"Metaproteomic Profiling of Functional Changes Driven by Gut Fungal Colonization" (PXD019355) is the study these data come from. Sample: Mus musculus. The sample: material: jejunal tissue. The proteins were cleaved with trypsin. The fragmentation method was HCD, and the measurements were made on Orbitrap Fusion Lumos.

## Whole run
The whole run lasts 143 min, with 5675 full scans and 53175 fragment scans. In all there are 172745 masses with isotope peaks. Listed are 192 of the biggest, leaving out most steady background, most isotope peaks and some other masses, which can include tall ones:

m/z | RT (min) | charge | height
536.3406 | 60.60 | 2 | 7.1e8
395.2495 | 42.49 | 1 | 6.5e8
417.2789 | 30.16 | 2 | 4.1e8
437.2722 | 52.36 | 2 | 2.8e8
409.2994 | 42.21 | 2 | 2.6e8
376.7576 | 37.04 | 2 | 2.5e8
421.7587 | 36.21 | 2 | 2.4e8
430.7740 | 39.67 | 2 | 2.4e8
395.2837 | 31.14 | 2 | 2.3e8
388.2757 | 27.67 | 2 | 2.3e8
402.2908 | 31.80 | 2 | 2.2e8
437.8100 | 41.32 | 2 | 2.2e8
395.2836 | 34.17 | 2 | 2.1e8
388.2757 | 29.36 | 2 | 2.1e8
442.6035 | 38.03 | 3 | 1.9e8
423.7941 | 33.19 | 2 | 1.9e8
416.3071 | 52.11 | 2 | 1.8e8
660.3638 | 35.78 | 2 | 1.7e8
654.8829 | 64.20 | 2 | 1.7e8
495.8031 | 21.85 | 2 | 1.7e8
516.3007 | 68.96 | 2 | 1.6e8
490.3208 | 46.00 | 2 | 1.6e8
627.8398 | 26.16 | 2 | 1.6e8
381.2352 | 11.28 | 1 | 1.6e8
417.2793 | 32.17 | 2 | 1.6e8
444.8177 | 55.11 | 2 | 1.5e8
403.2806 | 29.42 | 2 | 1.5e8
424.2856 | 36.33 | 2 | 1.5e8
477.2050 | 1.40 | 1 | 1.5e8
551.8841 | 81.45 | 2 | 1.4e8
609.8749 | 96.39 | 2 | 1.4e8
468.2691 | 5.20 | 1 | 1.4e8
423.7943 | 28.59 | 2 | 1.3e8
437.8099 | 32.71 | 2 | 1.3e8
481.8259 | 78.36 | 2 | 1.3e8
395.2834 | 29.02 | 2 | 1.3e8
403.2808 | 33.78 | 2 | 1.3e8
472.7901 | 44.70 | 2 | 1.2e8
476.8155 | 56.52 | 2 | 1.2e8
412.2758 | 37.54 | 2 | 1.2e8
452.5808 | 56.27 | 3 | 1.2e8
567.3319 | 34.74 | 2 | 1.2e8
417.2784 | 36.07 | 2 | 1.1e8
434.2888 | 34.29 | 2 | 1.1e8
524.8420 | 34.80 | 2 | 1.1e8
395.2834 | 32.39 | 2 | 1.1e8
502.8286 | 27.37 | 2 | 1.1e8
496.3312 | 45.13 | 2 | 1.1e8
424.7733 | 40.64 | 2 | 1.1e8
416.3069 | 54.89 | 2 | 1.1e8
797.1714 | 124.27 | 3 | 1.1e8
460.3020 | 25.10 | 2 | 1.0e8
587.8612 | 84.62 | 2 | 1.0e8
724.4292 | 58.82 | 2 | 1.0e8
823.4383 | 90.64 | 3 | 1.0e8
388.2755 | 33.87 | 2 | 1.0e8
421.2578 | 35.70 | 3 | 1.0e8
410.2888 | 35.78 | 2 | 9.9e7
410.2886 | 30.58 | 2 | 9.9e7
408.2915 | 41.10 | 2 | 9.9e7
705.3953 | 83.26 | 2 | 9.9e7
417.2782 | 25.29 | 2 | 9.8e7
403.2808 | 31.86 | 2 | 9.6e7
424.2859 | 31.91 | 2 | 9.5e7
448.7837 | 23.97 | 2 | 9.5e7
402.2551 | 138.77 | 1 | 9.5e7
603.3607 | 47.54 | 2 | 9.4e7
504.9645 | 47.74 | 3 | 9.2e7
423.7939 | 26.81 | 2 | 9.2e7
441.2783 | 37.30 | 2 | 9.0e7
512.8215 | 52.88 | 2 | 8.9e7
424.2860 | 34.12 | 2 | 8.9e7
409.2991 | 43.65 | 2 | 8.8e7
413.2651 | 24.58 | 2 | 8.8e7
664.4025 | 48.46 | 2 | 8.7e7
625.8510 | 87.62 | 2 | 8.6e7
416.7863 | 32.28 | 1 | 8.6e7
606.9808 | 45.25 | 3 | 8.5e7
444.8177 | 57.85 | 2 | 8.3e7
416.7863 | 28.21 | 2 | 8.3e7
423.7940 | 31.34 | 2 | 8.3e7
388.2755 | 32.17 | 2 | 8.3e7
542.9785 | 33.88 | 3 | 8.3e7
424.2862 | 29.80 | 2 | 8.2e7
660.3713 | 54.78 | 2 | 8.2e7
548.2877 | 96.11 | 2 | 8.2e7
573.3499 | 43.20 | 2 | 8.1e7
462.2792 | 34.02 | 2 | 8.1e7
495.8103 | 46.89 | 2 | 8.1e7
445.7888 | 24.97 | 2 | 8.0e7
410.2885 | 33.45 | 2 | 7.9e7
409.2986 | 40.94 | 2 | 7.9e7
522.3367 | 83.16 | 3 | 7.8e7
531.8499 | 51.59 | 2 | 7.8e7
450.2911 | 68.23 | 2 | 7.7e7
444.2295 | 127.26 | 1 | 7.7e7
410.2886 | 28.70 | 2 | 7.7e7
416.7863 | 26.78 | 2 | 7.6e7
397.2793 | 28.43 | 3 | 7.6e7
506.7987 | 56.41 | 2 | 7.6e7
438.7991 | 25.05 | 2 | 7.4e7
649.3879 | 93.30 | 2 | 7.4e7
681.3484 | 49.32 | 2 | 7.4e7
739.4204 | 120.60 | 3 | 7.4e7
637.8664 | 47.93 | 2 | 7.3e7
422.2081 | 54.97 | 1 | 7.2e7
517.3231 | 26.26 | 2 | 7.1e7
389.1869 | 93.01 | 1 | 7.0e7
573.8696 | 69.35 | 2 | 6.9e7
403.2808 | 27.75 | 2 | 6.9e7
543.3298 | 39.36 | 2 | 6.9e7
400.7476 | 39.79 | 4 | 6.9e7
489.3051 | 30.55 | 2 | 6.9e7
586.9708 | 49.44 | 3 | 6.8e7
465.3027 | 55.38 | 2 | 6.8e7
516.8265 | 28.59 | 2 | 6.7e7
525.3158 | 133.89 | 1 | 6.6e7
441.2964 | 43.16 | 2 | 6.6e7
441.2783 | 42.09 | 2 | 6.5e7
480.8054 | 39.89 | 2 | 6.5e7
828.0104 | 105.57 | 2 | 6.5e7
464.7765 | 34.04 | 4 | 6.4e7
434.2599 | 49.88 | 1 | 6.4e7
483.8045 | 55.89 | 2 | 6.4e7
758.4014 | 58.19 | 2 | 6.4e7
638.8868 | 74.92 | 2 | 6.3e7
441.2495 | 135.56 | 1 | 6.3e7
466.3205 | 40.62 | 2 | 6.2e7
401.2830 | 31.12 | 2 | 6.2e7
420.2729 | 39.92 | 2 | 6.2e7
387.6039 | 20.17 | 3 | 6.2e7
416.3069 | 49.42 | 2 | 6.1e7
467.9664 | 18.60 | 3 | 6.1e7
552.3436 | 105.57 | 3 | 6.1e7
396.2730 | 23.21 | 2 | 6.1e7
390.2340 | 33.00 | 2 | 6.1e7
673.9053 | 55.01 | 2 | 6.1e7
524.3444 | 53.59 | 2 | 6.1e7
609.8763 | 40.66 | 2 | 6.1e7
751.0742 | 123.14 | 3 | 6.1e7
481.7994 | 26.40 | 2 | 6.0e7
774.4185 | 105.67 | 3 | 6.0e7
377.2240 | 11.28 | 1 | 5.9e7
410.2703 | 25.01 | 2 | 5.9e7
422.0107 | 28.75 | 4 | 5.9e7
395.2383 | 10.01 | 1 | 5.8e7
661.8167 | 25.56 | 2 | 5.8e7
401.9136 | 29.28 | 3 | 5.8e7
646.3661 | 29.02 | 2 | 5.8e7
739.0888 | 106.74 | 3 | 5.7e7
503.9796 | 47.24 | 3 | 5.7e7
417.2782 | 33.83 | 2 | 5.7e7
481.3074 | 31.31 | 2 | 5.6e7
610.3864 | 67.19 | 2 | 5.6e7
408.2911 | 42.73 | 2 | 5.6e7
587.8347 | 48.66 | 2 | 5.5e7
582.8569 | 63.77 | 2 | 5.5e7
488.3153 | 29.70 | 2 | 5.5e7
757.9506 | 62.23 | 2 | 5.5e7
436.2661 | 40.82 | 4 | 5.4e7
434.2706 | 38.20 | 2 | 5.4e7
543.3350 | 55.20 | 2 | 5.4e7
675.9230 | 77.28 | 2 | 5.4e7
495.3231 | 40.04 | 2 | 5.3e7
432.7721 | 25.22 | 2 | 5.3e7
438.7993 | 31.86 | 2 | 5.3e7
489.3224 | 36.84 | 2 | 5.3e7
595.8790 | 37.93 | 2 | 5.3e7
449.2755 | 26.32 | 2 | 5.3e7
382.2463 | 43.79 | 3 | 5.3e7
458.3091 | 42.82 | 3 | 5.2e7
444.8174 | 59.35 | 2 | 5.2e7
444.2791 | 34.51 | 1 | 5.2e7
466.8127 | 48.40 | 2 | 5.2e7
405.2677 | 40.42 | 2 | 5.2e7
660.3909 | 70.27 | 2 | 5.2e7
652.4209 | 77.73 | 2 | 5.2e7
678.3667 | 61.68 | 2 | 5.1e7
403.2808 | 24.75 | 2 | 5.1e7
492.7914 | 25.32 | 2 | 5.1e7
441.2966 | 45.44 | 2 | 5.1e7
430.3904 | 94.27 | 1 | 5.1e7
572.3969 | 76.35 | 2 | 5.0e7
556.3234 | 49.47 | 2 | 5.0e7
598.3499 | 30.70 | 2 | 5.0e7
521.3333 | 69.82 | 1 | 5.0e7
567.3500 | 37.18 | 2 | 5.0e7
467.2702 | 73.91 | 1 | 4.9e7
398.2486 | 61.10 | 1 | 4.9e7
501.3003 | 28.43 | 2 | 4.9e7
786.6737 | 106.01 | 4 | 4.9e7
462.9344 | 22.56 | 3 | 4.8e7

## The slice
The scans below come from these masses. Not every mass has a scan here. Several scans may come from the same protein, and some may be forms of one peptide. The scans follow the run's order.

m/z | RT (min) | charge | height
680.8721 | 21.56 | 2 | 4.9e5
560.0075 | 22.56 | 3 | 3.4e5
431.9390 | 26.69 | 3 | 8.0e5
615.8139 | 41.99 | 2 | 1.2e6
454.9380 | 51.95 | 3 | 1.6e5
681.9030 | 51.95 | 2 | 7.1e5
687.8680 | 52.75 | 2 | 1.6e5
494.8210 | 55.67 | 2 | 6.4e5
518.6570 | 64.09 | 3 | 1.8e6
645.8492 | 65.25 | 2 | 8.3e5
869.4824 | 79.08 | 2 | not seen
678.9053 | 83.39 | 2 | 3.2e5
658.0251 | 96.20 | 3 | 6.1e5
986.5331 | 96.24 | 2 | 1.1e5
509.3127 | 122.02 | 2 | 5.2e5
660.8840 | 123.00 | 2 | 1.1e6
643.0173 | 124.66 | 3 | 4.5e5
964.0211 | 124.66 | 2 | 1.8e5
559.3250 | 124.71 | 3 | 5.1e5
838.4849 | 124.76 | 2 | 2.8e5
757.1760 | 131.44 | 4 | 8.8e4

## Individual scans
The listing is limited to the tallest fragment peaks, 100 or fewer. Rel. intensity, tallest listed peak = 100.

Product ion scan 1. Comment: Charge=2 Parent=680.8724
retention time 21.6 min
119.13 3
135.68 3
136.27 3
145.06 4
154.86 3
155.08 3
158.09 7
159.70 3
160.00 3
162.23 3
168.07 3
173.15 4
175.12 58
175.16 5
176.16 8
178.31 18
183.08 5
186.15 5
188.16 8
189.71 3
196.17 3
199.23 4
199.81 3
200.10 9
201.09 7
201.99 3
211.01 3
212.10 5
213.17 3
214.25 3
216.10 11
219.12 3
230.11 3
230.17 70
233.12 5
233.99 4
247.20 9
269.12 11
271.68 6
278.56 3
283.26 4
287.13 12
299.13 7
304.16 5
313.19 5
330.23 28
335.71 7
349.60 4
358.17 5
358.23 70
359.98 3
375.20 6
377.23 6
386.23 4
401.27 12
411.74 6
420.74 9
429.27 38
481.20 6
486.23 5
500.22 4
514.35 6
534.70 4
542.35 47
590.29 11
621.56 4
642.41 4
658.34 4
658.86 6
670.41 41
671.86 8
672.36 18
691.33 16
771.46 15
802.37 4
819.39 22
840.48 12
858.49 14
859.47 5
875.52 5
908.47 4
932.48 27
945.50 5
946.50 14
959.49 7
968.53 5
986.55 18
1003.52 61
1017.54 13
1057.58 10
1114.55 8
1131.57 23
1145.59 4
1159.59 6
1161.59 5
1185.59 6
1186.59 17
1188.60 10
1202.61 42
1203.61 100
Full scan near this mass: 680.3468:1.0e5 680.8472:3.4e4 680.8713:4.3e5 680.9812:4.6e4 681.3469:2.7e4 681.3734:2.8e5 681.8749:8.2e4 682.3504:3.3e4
Matched peaks: 175.12 (y1 +R), 304.16 (y2 +E), 375.20 (y3 +A), 590.29 (y5 +SQ), 691.33 (y6 +T), 819.39 (y7 +Q), 932.48 (y8 +L), 1003.52 (y9 +A), 358.23 (b1 +[+229.1629]-Q), 429.27 (b2 +A), 542.35 (b3 +L), 670.41 (b4 +Q), 771.46 (b5 +T), 858.49 (b6 +S), 986.55 (b7 +Q), 1057.58 (b8 +A), 158.09 (y1-NH3), 287.13 (y2-NH3), 358.17 (y3-NH3), 486.23 (y4-NH3), 802.37 (y7-NH3), 840.48 (b6-H2O), 968.53 (b7-H2O), 330.23 (a1), 401.27 (a2), 514.35 (a3), 642.41 (a4), 671.86 (p-H2O²⁺), 672.36 (p-NH3²⁺), 183.08 (internal AE-H2O), 200.10 (internal QA), 201.09 (internal AE), 212.10 (internal QT-H2O), 216.10 (internal SQ), 230.11 (internal QT), 313.19 (internal ALQ), 230.17 (cleaved tag)
Call: [+229.1629]-QALQTSQAER
Probability: 99%
Source protein: Cingulin (Cgn, P59242)

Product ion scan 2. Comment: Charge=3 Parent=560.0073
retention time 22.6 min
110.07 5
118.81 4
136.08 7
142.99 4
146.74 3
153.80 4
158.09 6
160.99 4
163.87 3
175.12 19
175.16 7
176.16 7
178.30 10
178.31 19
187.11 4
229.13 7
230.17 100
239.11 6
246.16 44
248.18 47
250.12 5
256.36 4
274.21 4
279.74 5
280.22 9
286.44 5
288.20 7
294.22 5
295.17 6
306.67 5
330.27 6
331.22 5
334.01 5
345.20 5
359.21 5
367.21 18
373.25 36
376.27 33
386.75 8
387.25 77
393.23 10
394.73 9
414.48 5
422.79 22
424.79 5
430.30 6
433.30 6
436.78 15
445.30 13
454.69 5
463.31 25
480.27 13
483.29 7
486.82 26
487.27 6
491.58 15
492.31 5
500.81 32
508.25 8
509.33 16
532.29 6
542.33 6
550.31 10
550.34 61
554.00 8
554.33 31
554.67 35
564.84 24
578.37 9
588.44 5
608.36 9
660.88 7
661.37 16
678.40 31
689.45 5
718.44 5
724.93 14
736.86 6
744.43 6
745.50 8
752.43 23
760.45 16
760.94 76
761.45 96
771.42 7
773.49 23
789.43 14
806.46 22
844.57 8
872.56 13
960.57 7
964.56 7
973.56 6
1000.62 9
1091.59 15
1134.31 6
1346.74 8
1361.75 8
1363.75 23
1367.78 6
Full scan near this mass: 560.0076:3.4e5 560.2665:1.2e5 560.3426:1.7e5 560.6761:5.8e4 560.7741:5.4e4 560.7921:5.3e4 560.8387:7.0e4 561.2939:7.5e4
Matched peaks: 376.27 (y1 +K[+229.1629]), 463.31 (y2 +S), 550.34 (y3 +S), 678.40 (y4 +Q), 806.46 (y5 +Q), 1091.59 (y8 +GEV), 294.22 (b1²⁺ +[+229.1629]-K[+229.1629]), 773.49 (b3 +GE), 387.25 (b3²⁺), 872.56 (b4 +V), 436.78 (b4²⁺), 1000.62 (b5 +Q), 500.81 (b5²⁺), 564.84 (b6²⁺ +Q), 608.36 (b7²⁺ +S), 445.30 (y2-H2O), 661.37 (y4-NH3), 789.43 (y5-NH3), 394.73 (y5-H2O²⁺), 745.50 (a3), 844.57 (a4), 554.00 (p-H2O³⁺), 554.33 (p-NH3³⁺), 230.17 (cleaved tag), 554.67 (p-NH3³⁺ iso1)
Call: [+229.1629]-K[+229.1629]GEVQQSSK[+229.1629]
Probability: 99%
Source protein: Cingulin (Cgn, P59242)

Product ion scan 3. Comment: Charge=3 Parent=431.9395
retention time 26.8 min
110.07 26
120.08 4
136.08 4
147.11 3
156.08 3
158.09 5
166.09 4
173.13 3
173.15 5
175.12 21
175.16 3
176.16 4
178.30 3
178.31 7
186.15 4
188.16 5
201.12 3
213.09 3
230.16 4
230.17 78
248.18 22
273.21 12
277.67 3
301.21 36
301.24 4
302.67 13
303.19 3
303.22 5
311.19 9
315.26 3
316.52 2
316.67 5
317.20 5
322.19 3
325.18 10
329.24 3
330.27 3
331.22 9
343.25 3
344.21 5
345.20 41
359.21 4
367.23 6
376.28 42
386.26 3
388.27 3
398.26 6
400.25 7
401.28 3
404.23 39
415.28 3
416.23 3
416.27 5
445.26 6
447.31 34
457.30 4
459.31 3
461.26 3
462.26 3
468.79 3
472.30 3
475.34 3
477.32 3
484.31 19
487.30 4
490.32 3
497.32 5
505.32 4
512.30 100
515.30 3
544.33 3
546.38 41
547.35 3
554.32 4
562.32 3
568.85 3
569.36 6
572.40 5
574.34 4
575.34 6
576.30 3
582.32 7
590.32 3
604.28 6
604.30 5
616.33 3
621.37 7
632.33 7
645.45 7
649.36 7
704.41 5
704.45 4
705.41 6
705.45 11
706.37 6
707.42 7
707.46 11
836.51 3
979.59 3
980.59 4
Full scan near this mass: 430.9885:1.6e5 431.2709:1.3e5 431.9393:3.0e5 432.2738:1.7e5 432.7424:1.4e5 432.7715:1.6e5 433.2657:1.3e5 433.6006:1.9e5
Matched peaks: 376.28 (y1 +K[+229.1629]), 447.31 (y2 +A), 546.38 (y3 +V), 645.45 (y4 +V), 301.21 (b1 +[+229.1629]-A), 398.26 (b2 +P), 512.30 (b3 +N), 649.36 (b4 +H), 325.18 (b4²⁺), 632.33 (b4-NH3), 316.67 (b4-NH3²⁺), 273.21 (a1), 484.31 (a3), 621.37 (a4), 110.07 (immonium H), 230.17 (cleaved tag)
Call: [+229.1629]-APNHVVAK[+229.1629]
Probability: 99%
Source protein: Large ribosomal subunit protein eL20 (Rpl18a, P62717)

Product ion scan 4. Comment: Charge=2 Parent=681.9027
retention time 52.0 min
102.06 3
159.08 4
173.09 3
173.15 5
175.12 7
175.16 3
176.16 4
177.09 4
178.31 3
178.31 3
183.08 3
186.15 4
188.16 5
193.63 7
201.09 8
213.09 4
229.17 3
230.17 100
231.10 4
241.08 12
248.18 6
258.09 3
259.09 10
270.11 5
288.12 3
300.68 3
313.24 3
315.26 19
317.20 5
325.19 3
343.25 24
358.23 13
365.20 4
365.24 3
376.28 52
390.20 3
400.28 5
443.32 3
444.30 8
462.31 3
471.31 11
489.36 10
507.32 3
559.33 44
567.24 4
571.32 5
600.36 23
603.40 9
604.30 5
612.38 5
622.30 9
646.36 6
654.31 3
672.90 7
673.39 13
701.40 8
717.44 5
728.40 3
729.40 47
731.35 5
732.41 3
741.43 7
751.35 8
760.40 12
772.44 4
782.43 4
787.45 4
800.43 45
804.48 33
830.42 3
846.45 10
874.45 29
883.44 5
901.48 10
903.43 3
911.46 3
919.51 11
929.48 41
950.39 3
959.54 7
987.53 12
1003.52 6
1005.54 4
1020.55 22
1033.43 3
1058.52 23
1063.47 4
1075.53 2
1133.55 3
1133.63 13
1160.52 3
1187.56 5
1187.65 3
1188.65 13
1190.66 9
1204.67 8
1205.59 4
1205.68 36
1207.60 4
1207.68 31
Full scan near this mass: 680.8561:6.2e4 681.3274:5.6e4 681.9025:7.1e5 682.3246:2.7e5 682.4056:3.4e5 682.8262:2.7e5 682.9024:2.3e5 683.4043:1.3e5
Matched peaks: 376.28 (y1 +K[+229.1629]), 489.36 (y2 +I), 603.40 (y3 +N), 717.44 (y4 +N), 804.48 (y5 +S), 919.51 (y6 +D), 1020.55 (y7 +T), 343.25 (b1 +[+229.1629]-L), 444.30 (b2 +T), 559.33 (b3 +D), 646.36 (b4 +S), 760.40 (b5 +N), 874.45 (b6 +N), 987.53 (b7 +I), 787.45 (y5-NH3), 1003.52 (y7-NH3), 315.26 (a1), 732.41 (a5), 846.45 (a6), 959.54 (a7), 672.90 (p-H2O²⁺), 673.39 (p-NH3²⁺), 230.17 (cleaved tag)
Call: [+229.1629]-LTDSNNIK[+229.1629]
Probability: 99%
Source protein: Lysine--tRNA ligase (Kars1, Q99MN1)

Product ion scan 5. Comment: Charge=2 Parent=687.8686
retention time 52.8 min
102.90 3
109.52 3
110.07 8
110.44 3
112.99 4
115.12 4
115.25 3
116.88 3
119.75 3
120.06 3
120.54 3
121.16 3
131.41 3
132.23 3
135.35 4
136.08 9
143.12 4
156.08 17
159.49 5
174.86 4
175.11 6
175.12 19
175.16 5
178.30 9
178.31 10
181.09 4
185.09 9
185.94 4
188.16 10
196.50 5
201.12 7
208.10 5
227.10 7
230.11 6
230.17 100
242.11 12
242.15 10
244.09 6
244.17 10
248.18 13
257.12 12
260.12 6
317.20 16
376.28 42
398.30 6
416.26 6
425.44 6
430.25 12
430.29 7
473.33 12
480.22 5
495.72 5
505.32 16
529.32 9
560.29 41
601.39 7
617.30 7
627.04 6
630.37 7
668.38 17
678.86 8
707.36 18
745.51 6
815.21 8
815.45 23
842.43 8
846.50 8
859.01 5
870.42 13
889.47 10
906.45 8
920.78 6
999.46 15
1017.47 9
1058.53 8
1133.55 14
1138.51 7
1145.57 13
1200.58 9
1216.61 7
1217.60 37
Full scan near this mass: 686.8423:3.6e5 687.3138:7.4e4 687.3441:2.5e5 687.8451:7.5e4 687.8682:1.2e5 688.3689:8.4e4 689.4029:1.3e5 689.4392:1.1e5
Matched peaks: 376.28 (y1 +K[+229.1629]), 505.32 (y2 +E), 668.38 (y3 +Y), 815.45 (y4 +F), 1058.53 (y6 +QD), 317.20 (b1 +[+229.1629]-S), 560.29 (b3 +QD), 707.36 (b4 +F), 870.42 (b5 +Y), 999.46 (b6 +E), 842.43 (a5), 678.86 (p-H2O²⁺), 136.08 (immonium Y), 230.17 (cleaved tag)
Call: [+229.1629]-SQDFYEK[+229.1629]
Probability: 95%
Source protein: NADH dehydrogenase [ubiquinone] 1 alpha subcomplex assembly factor 2 (Ndufaf2, Q59J78)

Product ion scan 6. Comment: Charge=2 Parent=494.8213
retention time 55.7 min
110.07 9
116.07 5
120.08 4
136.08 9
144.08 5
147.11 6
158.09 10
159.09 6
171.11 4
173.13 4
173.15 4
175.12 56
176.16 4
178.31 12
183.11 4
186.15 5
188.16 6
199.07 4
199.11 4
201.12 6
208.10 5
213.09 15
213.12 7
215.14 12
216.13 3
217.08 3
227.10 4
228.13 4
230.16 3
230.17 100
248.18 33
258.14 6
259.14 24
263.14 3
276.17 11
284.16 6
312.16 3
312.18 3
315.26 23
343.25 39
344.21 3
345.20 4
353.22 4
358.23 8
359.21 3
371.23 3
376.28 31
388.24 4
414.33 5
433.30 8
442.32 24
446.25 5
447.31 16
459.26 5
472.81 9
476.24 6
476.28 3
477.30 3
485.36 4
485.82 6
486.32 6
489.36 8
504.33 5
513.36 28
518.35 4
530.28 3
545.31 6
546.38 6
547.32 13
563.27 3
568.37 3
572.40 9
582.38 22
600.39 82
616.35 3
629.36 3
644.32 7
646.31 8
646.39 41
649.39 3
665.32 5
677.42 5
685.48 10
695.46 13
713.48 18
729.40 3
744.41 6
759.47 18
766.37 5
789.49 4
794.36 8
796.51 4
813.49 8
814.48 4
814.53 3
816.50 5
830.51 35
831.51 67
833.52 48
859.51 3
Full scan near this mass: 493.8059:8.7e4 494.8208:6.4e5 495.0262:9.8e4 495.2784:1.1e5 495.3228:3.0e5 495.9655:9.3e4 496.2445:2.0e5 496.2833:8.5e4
Matched peaks: 175.12 (y1 +R), 276.17 (y2 +T), 476.28 (y4 +SI), 547.32 (y5 +A), 646.39 (y6 +V), 343.25 (b1 +[+229.1629]-I), 442.32 (b2 +V), 513.36 (b3 +A), 600.39 (b4 +S), 713.48 (b5 +I), 814.53 (b6 +T), 158.09 (y1-NH3), 259.14 (y2-NH3), 459.26 (y4-NH3), 629.36 (y6-NH3), 582.38 (b4-H2O), 695.46 (b5-H2O), 796.51 (b6-H2O), 315.26 (a1), 414.33 (a2), 485.36 (a3), 572.40 (a4), 685.48 (a5), 485.82 (p-H2O²⁺), 258.14 (internal VAS), 371.23 (internal VASI), 230.17 (cleaved tag), 486.32 (p-H2O²⁺ iso1)
Call: [+229.1629]-IVASITR
Probability: 95%
Source protein: Y+L amino acid transporter 1 (Slc7a7, Q9Z1K8)

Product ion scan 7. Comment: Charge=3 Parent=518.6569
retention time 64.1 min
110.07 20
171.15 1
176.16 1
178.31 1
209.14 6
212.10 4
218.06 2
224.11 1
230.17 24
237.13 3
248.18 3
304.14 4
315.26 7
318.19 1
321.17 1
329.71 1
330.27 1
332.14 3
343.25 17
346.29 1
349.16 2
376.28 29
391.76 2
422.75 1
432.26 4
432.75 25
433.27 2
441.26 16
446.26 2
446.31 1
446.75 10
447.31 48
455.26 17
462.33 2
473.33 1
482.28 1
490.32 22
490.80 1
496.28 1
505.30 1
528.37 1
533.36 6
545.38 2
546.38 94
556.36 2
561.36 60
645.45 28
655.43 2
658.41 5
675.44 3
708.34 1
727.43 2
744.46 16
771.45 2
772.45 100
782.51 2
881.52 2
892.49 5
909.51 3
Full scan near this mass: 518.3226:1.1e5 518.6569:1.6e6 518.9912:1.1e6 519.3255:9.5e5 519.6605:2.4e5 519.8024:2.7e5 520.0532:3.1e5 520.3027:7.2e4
Compared with scan 3, this peptide measures about 260.15 Da heavier. Recurring here: scan 3's y1, y2, y3 and y4. Moved by the same mass, divided by the ion's charge: that scan's b1 to 561.36 (b3 here), b2 to 658.41 (b4 here), b3 to 772.45 (b5 here), b4 to 909.51 (b6 here), b4²⁺ to 455.26 (b6²⁺ here).
Matched peaks: 376.28 (y1 +K[+229.1629]), 447.31 (y2 +A), 546.38 (y3 +V), 645.45 (y4 +V), 782.51 (y5 +H), 391.76 (y5²⁺), 343.25 (b1 +[+229.1629]-I), 490.32 (b2 +F), 561.36 (b3 +A), 658.41 (b4 +P), 772.45 (b5 +N), 909.51 (b6 +H), 455.26 (b6²⁺), 528.37 (y3-H2O), 892.49 (b6-NH3), 446.26 (b6-H2O²⁺), 446.75 (b6-NH3²⁺), 496.28 (b7-NH3²⁺), 315.26 (a1), 462.33 (a2), 533.36 (a3), 744.46 (a5), 881.52 (a6), 209.14 (internal HV-CO), 212.10 (internal PN), 237.13 (internal HV), 349.16 (internal PNH), 110.07 (immonium H), 230.17 (cleaved tag)
Call: [+229.1629]-IFAPNHVVAK[+229.1629]
Probability: 99%
Source protein: Large ribosomal subunit protein eL20 (Rpl18a, P62717)

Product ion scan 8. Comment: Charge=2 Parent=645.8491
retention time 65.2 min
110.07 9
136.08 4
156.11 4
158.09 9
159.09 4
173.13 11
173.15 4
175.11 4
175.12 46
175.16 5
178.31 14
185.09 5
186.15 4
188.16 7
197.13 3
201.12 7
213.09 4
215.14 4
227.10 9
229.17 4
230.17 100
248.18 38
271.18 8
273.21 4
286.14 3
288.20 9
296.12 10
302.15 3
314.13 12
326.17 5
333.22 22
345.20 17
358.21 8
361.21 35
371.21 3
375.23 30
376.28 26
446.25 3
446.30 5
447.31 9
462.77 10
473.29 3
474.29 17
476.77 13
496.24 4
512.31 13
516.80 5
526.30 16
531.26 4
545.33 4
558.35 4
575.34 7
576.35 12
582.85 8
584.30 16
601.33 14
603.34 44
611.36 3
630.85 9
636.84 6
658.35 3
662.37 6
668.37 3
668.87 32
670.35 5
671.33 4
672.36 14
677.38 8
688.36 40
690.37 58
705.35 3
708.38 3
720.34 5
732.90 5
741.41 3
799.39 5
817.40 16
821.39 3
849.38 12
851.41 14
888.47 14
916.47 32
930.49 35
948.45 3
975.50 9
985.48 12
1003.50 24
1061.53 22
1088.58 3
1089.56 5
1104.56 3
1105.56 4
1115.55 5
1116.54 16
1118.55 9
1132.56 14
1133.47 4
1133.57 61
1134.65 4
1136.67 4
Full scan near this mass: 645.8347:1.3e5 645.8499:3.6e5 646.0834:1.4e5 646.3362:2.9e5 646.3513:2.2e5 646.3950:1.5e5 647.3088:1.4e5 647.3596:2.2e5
Matched peaks: 175.12 (y1 +R), 288.20 (y2 +L), 375.23 (y3 +S), 601.33 (y5 +PE), 688.36 (y6 +S), 817.40 (y7 +E), 930.49 (y8 +L), 361.21 (b1 +[+229.1629]-M), 474.29 (b2 +L), 603.34 (b3 +E), 690.37 (b4 +S), 916.47 (b6 +PE), 1003.50 (b7 +S), 158.09 (y1-NH3), 271.18 (y2-NH3), 358.21 (y3-NH3), 584.30 (y5-NH3), 670.35 (y6-H2O), 671.33 (y6-NH3), 799.39 (y7-H2O), 672.36 (b4-H2O), 985.48 (b7-H2O), 333.22 (a1), 446.30 (a2), 575.34 (a3), 662.37 (a4), 888.47 (a6), 975.50 (a7), 636.84 (p-H2O²⁺), 173.13 (internal SL-CO), 185.09 (internal SP), 201.12 (internal SL), 227.10 (internal PE), 296.12 (internal ESP-H2O), 314.13 (internal ESP), 230.17 (cleaved tag)
Call: [+229.1629]-MLESPESLR
Probability: 99%
Source protein: Polyadenylate-binding protein 1 (Pabpc1, P29341)

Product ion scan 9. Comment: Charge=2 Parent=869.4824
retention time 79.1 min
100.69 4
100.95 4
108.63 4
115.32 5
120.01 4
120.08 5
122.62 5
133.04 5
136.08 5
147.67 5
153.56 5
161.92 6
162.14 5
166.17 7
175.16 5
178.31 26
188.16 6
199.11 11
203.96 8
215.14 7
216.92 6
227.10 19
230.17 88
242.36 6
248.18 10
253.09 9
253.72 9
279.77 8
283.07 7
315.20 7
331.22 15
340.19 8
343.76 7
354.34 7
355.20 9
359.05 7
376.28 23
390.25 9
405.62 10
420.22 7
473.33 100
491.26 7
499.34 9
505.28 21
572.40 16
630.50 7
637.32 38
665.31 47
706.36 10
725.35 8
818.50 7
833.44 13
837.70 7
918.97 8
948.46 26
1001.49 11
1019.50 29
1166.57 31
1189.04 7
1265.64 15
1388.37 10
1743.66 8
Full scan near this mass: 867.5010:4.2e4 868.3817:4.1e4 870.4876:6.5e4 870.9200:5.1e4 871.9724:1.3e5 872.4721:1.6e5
Matched peaks: 376.28 (y1 +K[+229.1629]), 473.33 (y2 +P), 572.40 (y3 +V), 331.22 (b1 +[+229.1629]-T), 505.28 (b3 +SS), 665.31 (b4 +C[+57.0215]), 948.46 (b7 +PVS), 1019.50 (b8 +A), 1166.57 (b9 +F), 1265.64 (b10 +V), 1001.49 (b8-H2O), 390.25 (a2), 637.32 (a4), 355.20 (internal PVSA), 120.08 (immonium F), 133.04 (immonium C(cam)), 230.17 (cleaved tag)
Call: [+229.1629]-TSSC[+57.0215]PVSAFVPK[+229.1629]
Probability: 99%
Source protein: Oxaloacetate tautomerase FAHD1, mitochondrial (Fahd1, Q8R0F8)

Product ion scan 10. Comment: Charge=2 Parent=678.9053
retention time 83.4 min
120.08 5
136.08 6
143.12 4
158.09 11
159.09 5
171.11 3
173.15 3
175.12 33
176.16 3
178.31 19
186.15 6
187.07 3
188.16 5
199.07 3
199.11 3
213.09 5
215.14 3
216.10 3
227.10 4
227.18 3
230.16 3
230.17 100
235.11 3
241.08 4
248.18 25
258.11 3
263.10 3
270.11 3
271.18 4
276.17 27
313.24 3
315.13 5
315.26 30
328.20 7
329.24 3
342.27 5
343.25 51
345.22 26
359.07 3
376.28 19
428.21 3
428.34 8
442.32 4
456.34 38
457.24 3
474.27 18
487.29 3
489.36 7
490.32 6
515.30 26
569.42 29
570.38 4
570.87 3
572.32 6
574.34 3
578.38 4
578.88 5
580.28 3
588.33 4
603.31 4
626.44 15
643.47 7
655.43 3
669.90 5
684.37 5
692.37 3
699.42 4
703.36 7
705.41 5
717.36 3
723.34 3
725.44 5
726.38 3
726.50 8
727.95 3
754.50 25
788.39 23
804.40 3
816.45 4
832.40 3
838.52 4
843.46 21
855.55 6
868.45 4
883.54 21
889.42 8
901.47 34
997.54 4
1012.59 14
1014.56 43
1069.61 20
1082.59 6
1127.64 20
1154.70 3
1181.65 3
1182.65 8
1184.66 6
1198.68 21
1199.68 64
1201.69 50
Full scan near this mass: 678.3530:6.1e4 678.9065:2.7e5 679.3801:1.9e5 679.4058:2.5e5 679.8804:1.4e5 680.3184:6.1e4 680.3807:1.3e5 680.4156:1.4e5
Matched peaks: 175.12 (y1 +R), 345.22 (y3 +GL), 474.27 (y4 +E), 603.31 (y5 +E), 788.39 (y7 +GQ), 901.47 (y8 +L), 1014.56 (y9 +L), 343.25 (b1 +[+229.1629]-L), 456.34 (b2 +L), 569.42 (b3 +L), 626.44 (b4 +G), 754.50 (b5 +Q), 883.54 (b6 +E), 1012.59 (b7 +E), 1069.61 (b8 +G), 158.09 (y1-NH3), 271.18 (y2-NH3), 328.20 (y3-NH3), 457.24 (y4-NH3), 997.54 (y9-NH3), 315.26 (a1), 428.34 (a2), 726.50 (a5), 855.55 (a6), 669.90 (p-H2O²⁺), 143.12 (internal LG-CO), 171.11 (internal LG), 187.07 (internal EG), 227.18 (internal LL), 258.11 (internal QE), 315.13 (internal GQE), 428.21 (internal LGQE), 230.17 (cleaved tag)
Call: [+229.1629]-LLLGQEEGLR
Probability: 99%
Source protein: Cingulin (Cgn, P59242)
Probable second peptide in the scan: [+229.1629]-LGDPLLEDTR/2 at m/z 679.38, with 276.17 (y2), 515.30 (b3), 725.44 (b5), 838.52 (b6), 843.46 (y7), 1082.59 (b8)

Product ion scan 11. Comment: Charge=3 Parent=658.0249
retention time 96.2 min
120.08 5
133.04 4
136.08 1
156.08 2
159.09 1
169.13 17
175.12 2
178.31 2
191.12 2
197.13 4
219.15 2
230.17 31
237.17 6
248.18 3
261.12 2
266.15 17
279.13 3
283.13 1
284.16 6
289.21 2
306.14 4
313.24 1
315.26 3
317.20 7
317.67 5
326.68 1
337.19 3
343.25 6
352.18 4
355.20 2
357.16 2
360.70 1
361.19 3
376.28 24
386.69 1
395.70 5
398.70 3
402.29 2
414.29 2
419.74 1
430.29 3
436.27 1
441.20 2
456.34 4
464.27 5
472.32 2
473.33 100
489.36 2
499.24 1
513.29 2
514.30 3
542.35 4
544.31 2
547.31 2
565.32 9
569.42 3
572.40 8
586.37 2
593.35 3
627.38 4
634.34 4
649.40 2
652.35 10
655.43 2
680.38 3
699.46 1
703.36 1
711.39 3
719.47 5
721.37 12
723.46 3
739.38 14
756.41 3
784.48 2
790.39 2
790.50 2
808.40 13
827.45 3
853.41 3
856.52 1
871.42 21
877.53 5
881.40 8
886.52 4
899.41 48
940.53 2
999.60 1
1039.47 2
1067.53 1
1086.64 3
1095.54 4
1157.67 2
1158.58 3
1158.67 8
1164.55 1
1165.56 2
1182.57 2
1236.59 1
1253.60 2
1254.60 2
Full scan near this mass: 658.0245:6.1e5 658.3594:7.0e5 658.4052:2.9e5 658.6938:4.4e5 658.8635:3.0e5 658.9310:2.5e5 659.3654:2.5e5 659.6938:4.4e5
Relative to scan 9, this peptide measures about 234.10 Da heavier. Shared peaks include scan 9's y1, y2 and y3. Moved by the same mass: scan 9's b1 to 565.32 (b3 here), b3 to 739.38 (b5 here), b4 to 899.41 (b6 here), b7 to 1182.57 (b9 here), b8 to 1253.60 (b10 here).
Matched peaks: 376.28 (y1 +K[+229.1629]), 473.33 (y2 +P), 237.17 (y2²⁺), 572.40 (y3 +V), 719.47 (y4 +F), 790.50 (y5 +A), 877.53 (y6 +S), 317.20 (b1 +[+229.1629]-S), 464.27 (b2 +F), 565.32 (b3 +T), 652.35 (b4 +S), 739.38 (b5 +S), 899.41 (b6 +C[+57.0215]), 1095.54 (b8 +PV), 1182.57 (b9 +S), 1253.60 (b10 +A), 547.31 (b3-H2O), 634.34 (b4-H2O), 721.37 (b5-H2O), 881.40 (b6-H2O), 1164.55 (b9-H2O), 289.21 (a1), 436.27 (a2), 711.39 (a5), 871.42 (a6), 1067.53 (a8), 169.13 (internal PV-CO), 197.13 (internal PV), 266.15 (internal PVS-H2O), 284.16 (internal PVS), 306.14 (internal SAF), 355.20 (internal PVSA), 357.16 (internal C[+57.0215]PV), 120.08 (immonium F), 133.04 (immonium C(cam)), 230.17 (cleaved tag), 1165.56 (b9-H2O iso1), 1254.60 (b10 iso1)
Call: [+229.1629]-SFTSSC[+57.0215]PVSAFVPK[+229.1629]
Probability: 99%
Source protein: Oxaloacetate tautomerase FAHD1, mitochondrial (Fahd1, Q8R0F8)
Probable second peptide in the scan: [+229.1629]-SLYSFIK[+229.1629]/2 at m/z 658.40, with 430.29 (b2), 489.36 (y2), 593.35 (b3), 680.38 (b4), 723.46 (y4), 827.45 (b5), 886.52 (y5), 940.53 (b6), 999.60 (y6)

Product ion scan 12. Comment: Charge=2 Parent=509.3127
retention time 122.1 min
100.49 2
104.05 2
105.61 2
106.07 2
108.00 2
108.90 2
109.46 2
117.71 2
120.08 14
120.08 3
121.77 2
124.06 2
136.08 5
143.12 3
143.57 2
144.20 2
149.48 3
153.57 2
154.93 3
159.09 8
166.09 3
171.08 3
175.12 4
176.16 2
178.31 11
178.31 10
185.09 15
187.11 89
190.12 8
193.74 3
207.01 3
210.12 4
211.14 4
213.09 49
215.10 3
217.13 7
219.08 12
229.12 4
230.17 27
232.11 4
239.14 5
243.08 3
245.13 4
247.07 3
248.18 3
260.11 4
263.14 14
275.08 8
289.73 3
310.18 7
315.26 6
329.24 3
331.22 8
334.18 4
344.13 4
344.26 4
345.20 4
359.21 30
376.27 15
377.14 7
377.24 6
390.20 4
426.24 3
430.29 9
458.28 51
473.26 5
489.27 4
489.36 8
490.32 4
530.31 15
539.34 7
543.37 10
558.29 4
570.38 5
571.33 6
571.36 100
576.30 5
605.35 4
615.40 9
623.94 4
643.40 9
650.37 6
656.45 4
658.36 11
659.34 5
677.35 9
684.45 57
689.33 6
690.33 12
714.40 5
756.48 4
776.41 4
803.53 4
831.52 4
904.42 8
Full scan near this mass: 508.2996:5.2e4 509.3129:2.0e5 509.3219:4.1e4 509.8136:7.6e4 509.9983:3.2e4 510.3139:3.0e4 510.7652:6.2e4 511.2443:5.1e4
Matched peaks: 187.11 (y2 +PA), 334.18 (y3 +F), 359.21 (b1 +[+229.1629]-E), 458.28 (b2 +V), 571.36 (b3 +L), 684.45 (b4 +L), 831.52 (b5 +F), 331.22 (a1), 430.29 (a2), 543.37 (a3), 656.45 (a4), 217.13 (internal FP-CO), 245.13 (internal FP), 120.08 (immonium F), 230.17 (cleaved tag)
Call: [+229.1629]-EVLLFPA
Probability: 80%
Source protein: Lysine--tRNA ligase (Kars1, Q99MN1), if the peptide is right

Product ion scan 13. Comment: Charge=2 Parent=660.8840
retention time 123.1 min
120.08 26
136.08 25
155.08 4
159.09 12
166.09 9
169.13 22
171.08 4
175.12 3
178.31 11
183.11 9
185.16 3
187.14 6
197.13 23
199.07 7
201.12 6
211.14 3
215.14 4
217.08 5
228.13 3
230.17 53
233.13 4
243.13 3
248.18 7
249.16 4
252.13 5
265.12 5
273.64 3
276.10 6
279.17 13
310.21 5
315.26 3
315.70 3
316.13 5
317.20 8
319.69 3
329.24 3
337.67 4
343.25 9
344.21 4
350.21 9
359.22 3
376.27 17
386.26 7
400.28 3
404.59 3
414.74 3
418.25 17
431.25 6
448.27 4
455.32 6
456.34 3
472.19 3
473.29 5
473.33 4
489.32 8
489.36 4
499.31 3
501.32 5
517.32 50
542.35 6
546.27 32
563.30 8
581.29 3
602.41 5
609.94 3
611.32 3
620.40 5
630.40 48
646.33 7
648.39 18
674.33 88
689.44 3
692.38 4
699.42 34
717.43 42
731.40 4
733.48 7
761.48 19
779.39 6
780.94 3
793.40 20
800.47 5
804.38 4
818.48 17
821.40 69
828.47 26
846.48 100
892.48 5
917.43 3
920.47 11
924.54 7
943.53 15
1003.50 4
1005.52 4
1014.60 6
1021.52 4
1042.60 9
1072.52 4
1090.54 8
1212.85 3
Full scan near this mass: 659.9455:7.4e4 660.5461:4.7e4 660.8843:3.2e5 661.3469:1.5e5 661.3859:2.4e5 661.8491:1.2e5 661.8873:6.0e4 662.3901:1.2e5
Matched peaks: 166.09 (y1 +F), 279.17 (y2 +L), 317.20 (b1 +[+229.1629]-S), 418.25 (b2 +T), 517.32 (b3 +V), 630.40 (b4 +L), 717.43 (b5 +S), 846.48 (b6 +E), 943.53 (b7 +P), 1042.60 (b8 +V), 499.31 (b3-H2O), 699.42 (b5-H2O), 828.47 (b6-H2O), 489.32 (a3), 602.41 (a4), 689.44 (a5), 818.48 (a6), 1014.60 (a8), 310.21 (internal PVL), 120.08 (immonium F), 230.17 (cleaved tag)
Call: [+229.1629]-STVLSEPVLF
Probability: 99%
Source protein: Oxaloacetate tautomerase FAHD1, mitochondrial (Fahd1, Q8R0F8)

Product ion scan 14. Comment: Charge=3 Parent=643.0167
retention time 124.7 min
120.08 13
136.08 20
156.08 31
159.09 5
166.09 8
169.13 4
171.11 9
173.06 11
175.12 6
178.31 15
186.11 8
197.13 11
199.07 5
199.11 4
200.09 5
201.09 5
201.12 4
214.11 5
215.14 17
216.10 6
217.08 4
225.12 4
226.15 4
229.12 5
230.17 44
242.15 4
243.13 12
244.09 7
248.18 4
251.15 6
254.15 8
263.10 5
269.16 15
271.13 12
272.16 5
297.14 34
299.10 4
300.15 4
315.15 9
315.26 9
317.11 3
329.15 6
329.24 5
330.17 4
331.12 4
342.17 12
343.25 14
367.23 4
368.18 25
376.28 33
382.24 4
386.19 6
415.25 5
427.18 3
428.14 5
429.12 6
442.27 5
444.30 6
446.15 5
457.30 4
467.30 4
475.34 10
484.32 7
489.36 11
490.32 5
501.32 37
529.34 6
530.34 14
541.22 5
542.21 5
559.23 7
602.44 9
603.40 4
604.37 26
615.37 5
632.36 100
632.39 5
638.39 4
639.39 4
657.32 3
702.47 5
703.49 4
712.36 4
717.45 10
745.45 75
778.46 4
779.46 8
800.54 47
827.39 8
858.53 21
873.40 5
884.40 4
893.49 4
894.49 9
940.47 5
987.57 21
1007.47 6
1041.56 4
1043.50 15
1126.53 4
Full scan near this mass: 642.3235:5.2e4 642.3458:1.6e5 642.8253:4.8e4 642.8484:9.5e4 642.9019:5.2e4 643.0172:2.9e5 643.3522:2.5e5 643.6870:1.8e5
Matched peaks: 156.08 (y1 +H), 269.16 (y2 +L), 382.24 (y3 +L), 712.36 (y6 +NSE), 827.39 (y7 +D), 940.47 (y8 +I), 343.25 (b1 +[+229.1629]-I), 444.30 (b2 +T), 501.32 (b3 +G), 632.36 (b4 +M), 745.45 (b5 +L), 858.53 (b6 +L), 987.57 (b7 +E), 251.15 (y2-H2O), 315.26 (a1), 604.37 (a4), 717.45 (a5), 299.10 (internal DNS-H2O), 317.11 (internal DNS), 330.17 (internal SEL), 331.12 (internal NSE), 446.15 (internal DNSE), 230.17 (cleaved tag)
Call: [+229.1629]-ITGMLLEIDNSELLH
Probability: 99%
Source protein: Polyadenylate-binding protein 1 (Pabpc1, P29341)

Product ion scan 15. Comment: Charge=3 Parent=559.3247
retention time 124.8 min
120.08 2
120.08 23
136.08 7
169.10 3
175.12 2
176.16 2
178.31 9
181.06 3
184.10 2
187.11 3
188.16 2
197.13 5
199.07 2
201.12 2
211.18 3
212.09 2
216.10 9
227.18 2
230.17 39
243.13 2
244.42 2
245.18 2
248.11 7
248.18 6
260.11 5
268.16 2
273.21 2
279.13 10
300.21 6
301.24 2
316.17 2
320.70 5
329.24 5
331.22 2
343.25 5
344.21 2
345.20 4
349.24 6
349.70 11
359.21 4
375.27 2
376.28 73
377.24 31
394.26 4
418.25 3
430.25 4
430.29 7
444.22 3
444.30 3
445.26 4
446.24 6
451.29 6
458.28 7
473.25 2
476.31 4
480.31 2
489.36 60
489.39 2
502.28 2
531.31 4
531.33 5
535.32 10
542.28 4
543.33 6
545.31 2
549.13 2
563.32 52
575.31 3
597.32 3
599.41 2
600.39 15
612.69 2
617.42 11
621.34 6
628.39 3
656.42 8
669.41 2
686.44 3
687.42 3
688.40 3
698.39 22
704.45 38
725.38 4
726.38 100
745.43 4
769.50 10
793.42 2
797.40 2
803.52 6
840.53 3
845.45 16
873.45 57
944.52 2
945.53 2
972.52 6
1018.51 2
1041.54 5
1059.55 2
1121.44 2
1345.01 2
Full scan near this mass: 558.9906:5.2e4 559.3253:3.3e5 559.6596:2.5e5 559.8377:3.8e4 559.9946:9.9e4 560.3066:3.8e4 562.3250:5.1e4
Matched peaks: 376.28 (y1 +K[+229.1629]), 489.36 (y2 +L), 245.18 (y2²⁺), 617.42 (y3 +Q), 704.45 (y4 +S), 803.52 (y5 +V), 377.24 (b1 +[+229.1629]-F), 563.32 (b2 +W), 726.38 (b3 +Y), 873.45 (b4 +F), 972.52 (b5 +V), 1059.55 (b6 +S), 599.41 (y3-H2O), 600.39 (y3-NH3), 686.44 (y4-H2O), 687.42 (y4-NH3), 344.21 (y4-NH3²⁺), 545.31 (b2-H2O), 1041.54 (b6-H2O), 349.24 (a1), 535.32 (a2), 698.39 (a3), 845.45 (a4), 944.52 (a5), 169.10 (internal VS-H2O), 187.11 (internal VS), 216.10 (internal SQ), 120.08 (immonium F), 136.08 (immonium Y), 230.17 (cleaved tag), 945.53 (a5 iso1)
Call: [+229.1629]-FWYFVSQLK[+229.1629]
Probability: 99%
Source protein: Large ribosomal subunit protein eL20 (Rpl18a, P62717)

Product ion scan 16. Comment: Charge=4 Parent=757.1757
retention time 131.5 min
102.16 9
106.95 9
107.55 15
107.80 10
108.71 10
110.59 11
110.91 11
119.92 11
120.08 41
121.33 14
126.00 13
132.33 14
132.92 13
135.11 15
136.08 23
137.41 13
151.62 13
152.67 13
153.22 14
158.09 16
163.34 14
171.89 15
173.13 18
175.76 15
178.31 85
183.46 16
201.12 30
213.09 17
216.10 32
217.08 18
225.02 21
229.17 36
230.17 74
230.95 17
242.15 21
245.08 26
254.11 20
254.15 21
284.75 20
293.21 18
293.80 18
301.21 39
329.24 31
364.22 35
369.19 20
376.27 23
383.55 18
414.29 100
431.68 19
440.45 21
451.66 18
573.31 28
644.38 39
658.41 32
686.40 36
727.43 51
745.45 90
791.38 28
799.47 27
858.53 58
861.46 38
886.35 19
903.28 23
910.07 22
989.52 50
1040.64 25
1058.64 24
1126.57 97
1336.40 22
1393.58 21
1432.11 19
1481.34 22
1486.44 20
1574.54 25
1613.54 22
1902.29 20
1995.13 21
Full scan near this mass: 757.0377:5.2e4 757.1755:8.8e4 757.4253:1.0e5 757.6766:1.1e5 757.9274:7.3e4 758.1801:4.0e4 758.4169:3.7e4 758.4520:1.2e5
Matched peaks: 861.46 (y8), 989.52 (y9 +Q), 1126.57 (y10 +H), 301.21 (b1 +[+229.1629]-A), 414.29 (b2 +L), 658.41 (b4 +PF), 745.45 (b5 +S), 858.53 (b6 +L), 1058.64 (b8 +IS), 158.09 (y1-NH3), 369.19 (y3-NH3), 727.43 (b5-H2O), 1040.64 (b8-H2O), 120.08 (immonium F), 136.08 (immonium Y), 230.17 (cleaved tag)
Call: [+229.1629]-ALPFSLISMLVTQGLVHQGYLAANPR
Probability: 90%
Source protein: OCIA domain-containing protein 2 (Ociad2, Q9D8W7)

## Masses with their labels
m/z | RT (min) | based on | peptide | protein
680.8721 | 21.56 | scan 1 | [+229.1629]-QALQTSQAER | Cgn
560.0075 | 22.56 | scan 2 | [+229.1629]-K[+229.1629]GEVQQSSK[+229.1629] | Cgn
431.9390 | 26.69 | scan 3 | [+229.1629]-APNHVVAK[+229.1629] | Rpl18a
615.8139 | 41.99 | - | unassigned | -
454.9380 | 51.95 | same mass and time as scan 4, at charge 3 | [+229.1629]-LTDSNNIK[+229.1629] | Kars1
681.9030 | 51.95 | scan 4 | [+229.1629]-LTDSNNIK[+229.1629] | Kars1
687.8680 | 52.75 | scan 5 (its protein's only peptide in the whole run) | [+229.1629]-SQDFYEK[+229.1629] | Ndufaf2 (rests on one peptide)
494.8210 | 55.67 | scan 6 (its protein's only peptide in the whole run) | [+229.1629]-IVASITR | Slc7a7 (rests on one peptide)
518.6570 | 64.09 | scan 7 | [+229.1629]-IFAPNHVVAK[+229.1629] | Rpl18a
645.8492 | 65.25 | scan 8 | [+229.1629]-MLESPESLR | Pabpc1
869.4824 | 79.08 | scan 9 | [+229.1629]-TSSC[+57.0215]PVSAFVPK[+229.1629] | Fahd1
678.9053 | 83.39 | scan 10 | [+229.1629]-LLLGQEEGLR | Cgn
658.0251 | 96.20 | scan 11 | [+229.1629]-SFTSSC[+57.0215]PVSAFVPK[+229.1629] | Fahd1
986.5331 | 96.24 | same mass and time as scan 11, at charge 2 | [+229.1629]-SFTSSC[+57.0215]PVSAFVPK[+229.1629] | Fahd1
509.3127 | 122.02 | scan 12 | [+229.1629]-EVLLFPA (uncertain) | Kars1, if the peptide is right
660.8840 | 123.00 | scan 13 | [+229.1629]-STVLSEPVLF | Fahd1
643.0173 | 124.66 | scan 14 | [+229.1629]-ITGMLLEIDNSELLH | Pabpc1
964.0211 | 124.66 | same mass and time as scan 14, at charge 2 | [+229.1629]-ITGMLLEIDNSELLH | Pabpc1
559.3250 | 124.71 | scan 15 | [+229.1629]-FWYFVSQLK[+229.1629] | Rpl18a
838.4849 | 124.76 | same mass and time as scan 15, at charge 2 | [+229.1629]-FWYFVSQLK[+229.1629] | Rpl18a
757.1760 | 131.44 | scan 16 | [+229.1629]-ALPFSLISMLVTQGLVHQGYLAANPR | Ociad2

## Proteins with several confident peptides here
- Scans 1, 2 and 10: 3 peptides of Cingulin (Cgn, P59242). These scans cover residues 402-410, 417-426 and 908-917 of its 1191 residues.
- Scans 3, 7 and 15: 3 peptides of Large ribosomal subunit protein eL20 (Rpl18a, P62717). These scans cover residues 32-41 and 44-52 of its 176 residues.
- Scans 8 and 14: 2 peptides of Polyadenylate-binding protein 1 (Pabpc1, P29341). These scans cover residues 581-604 of its 636 residues.
- Scans 9, 11 and 13: 3 peptides of Oxaloacetate tautomerase FAHD1, mitochondrial (Fahd1, Q8R0F8). These scans cover residues 33-42 and 121-134 of its 221 residues.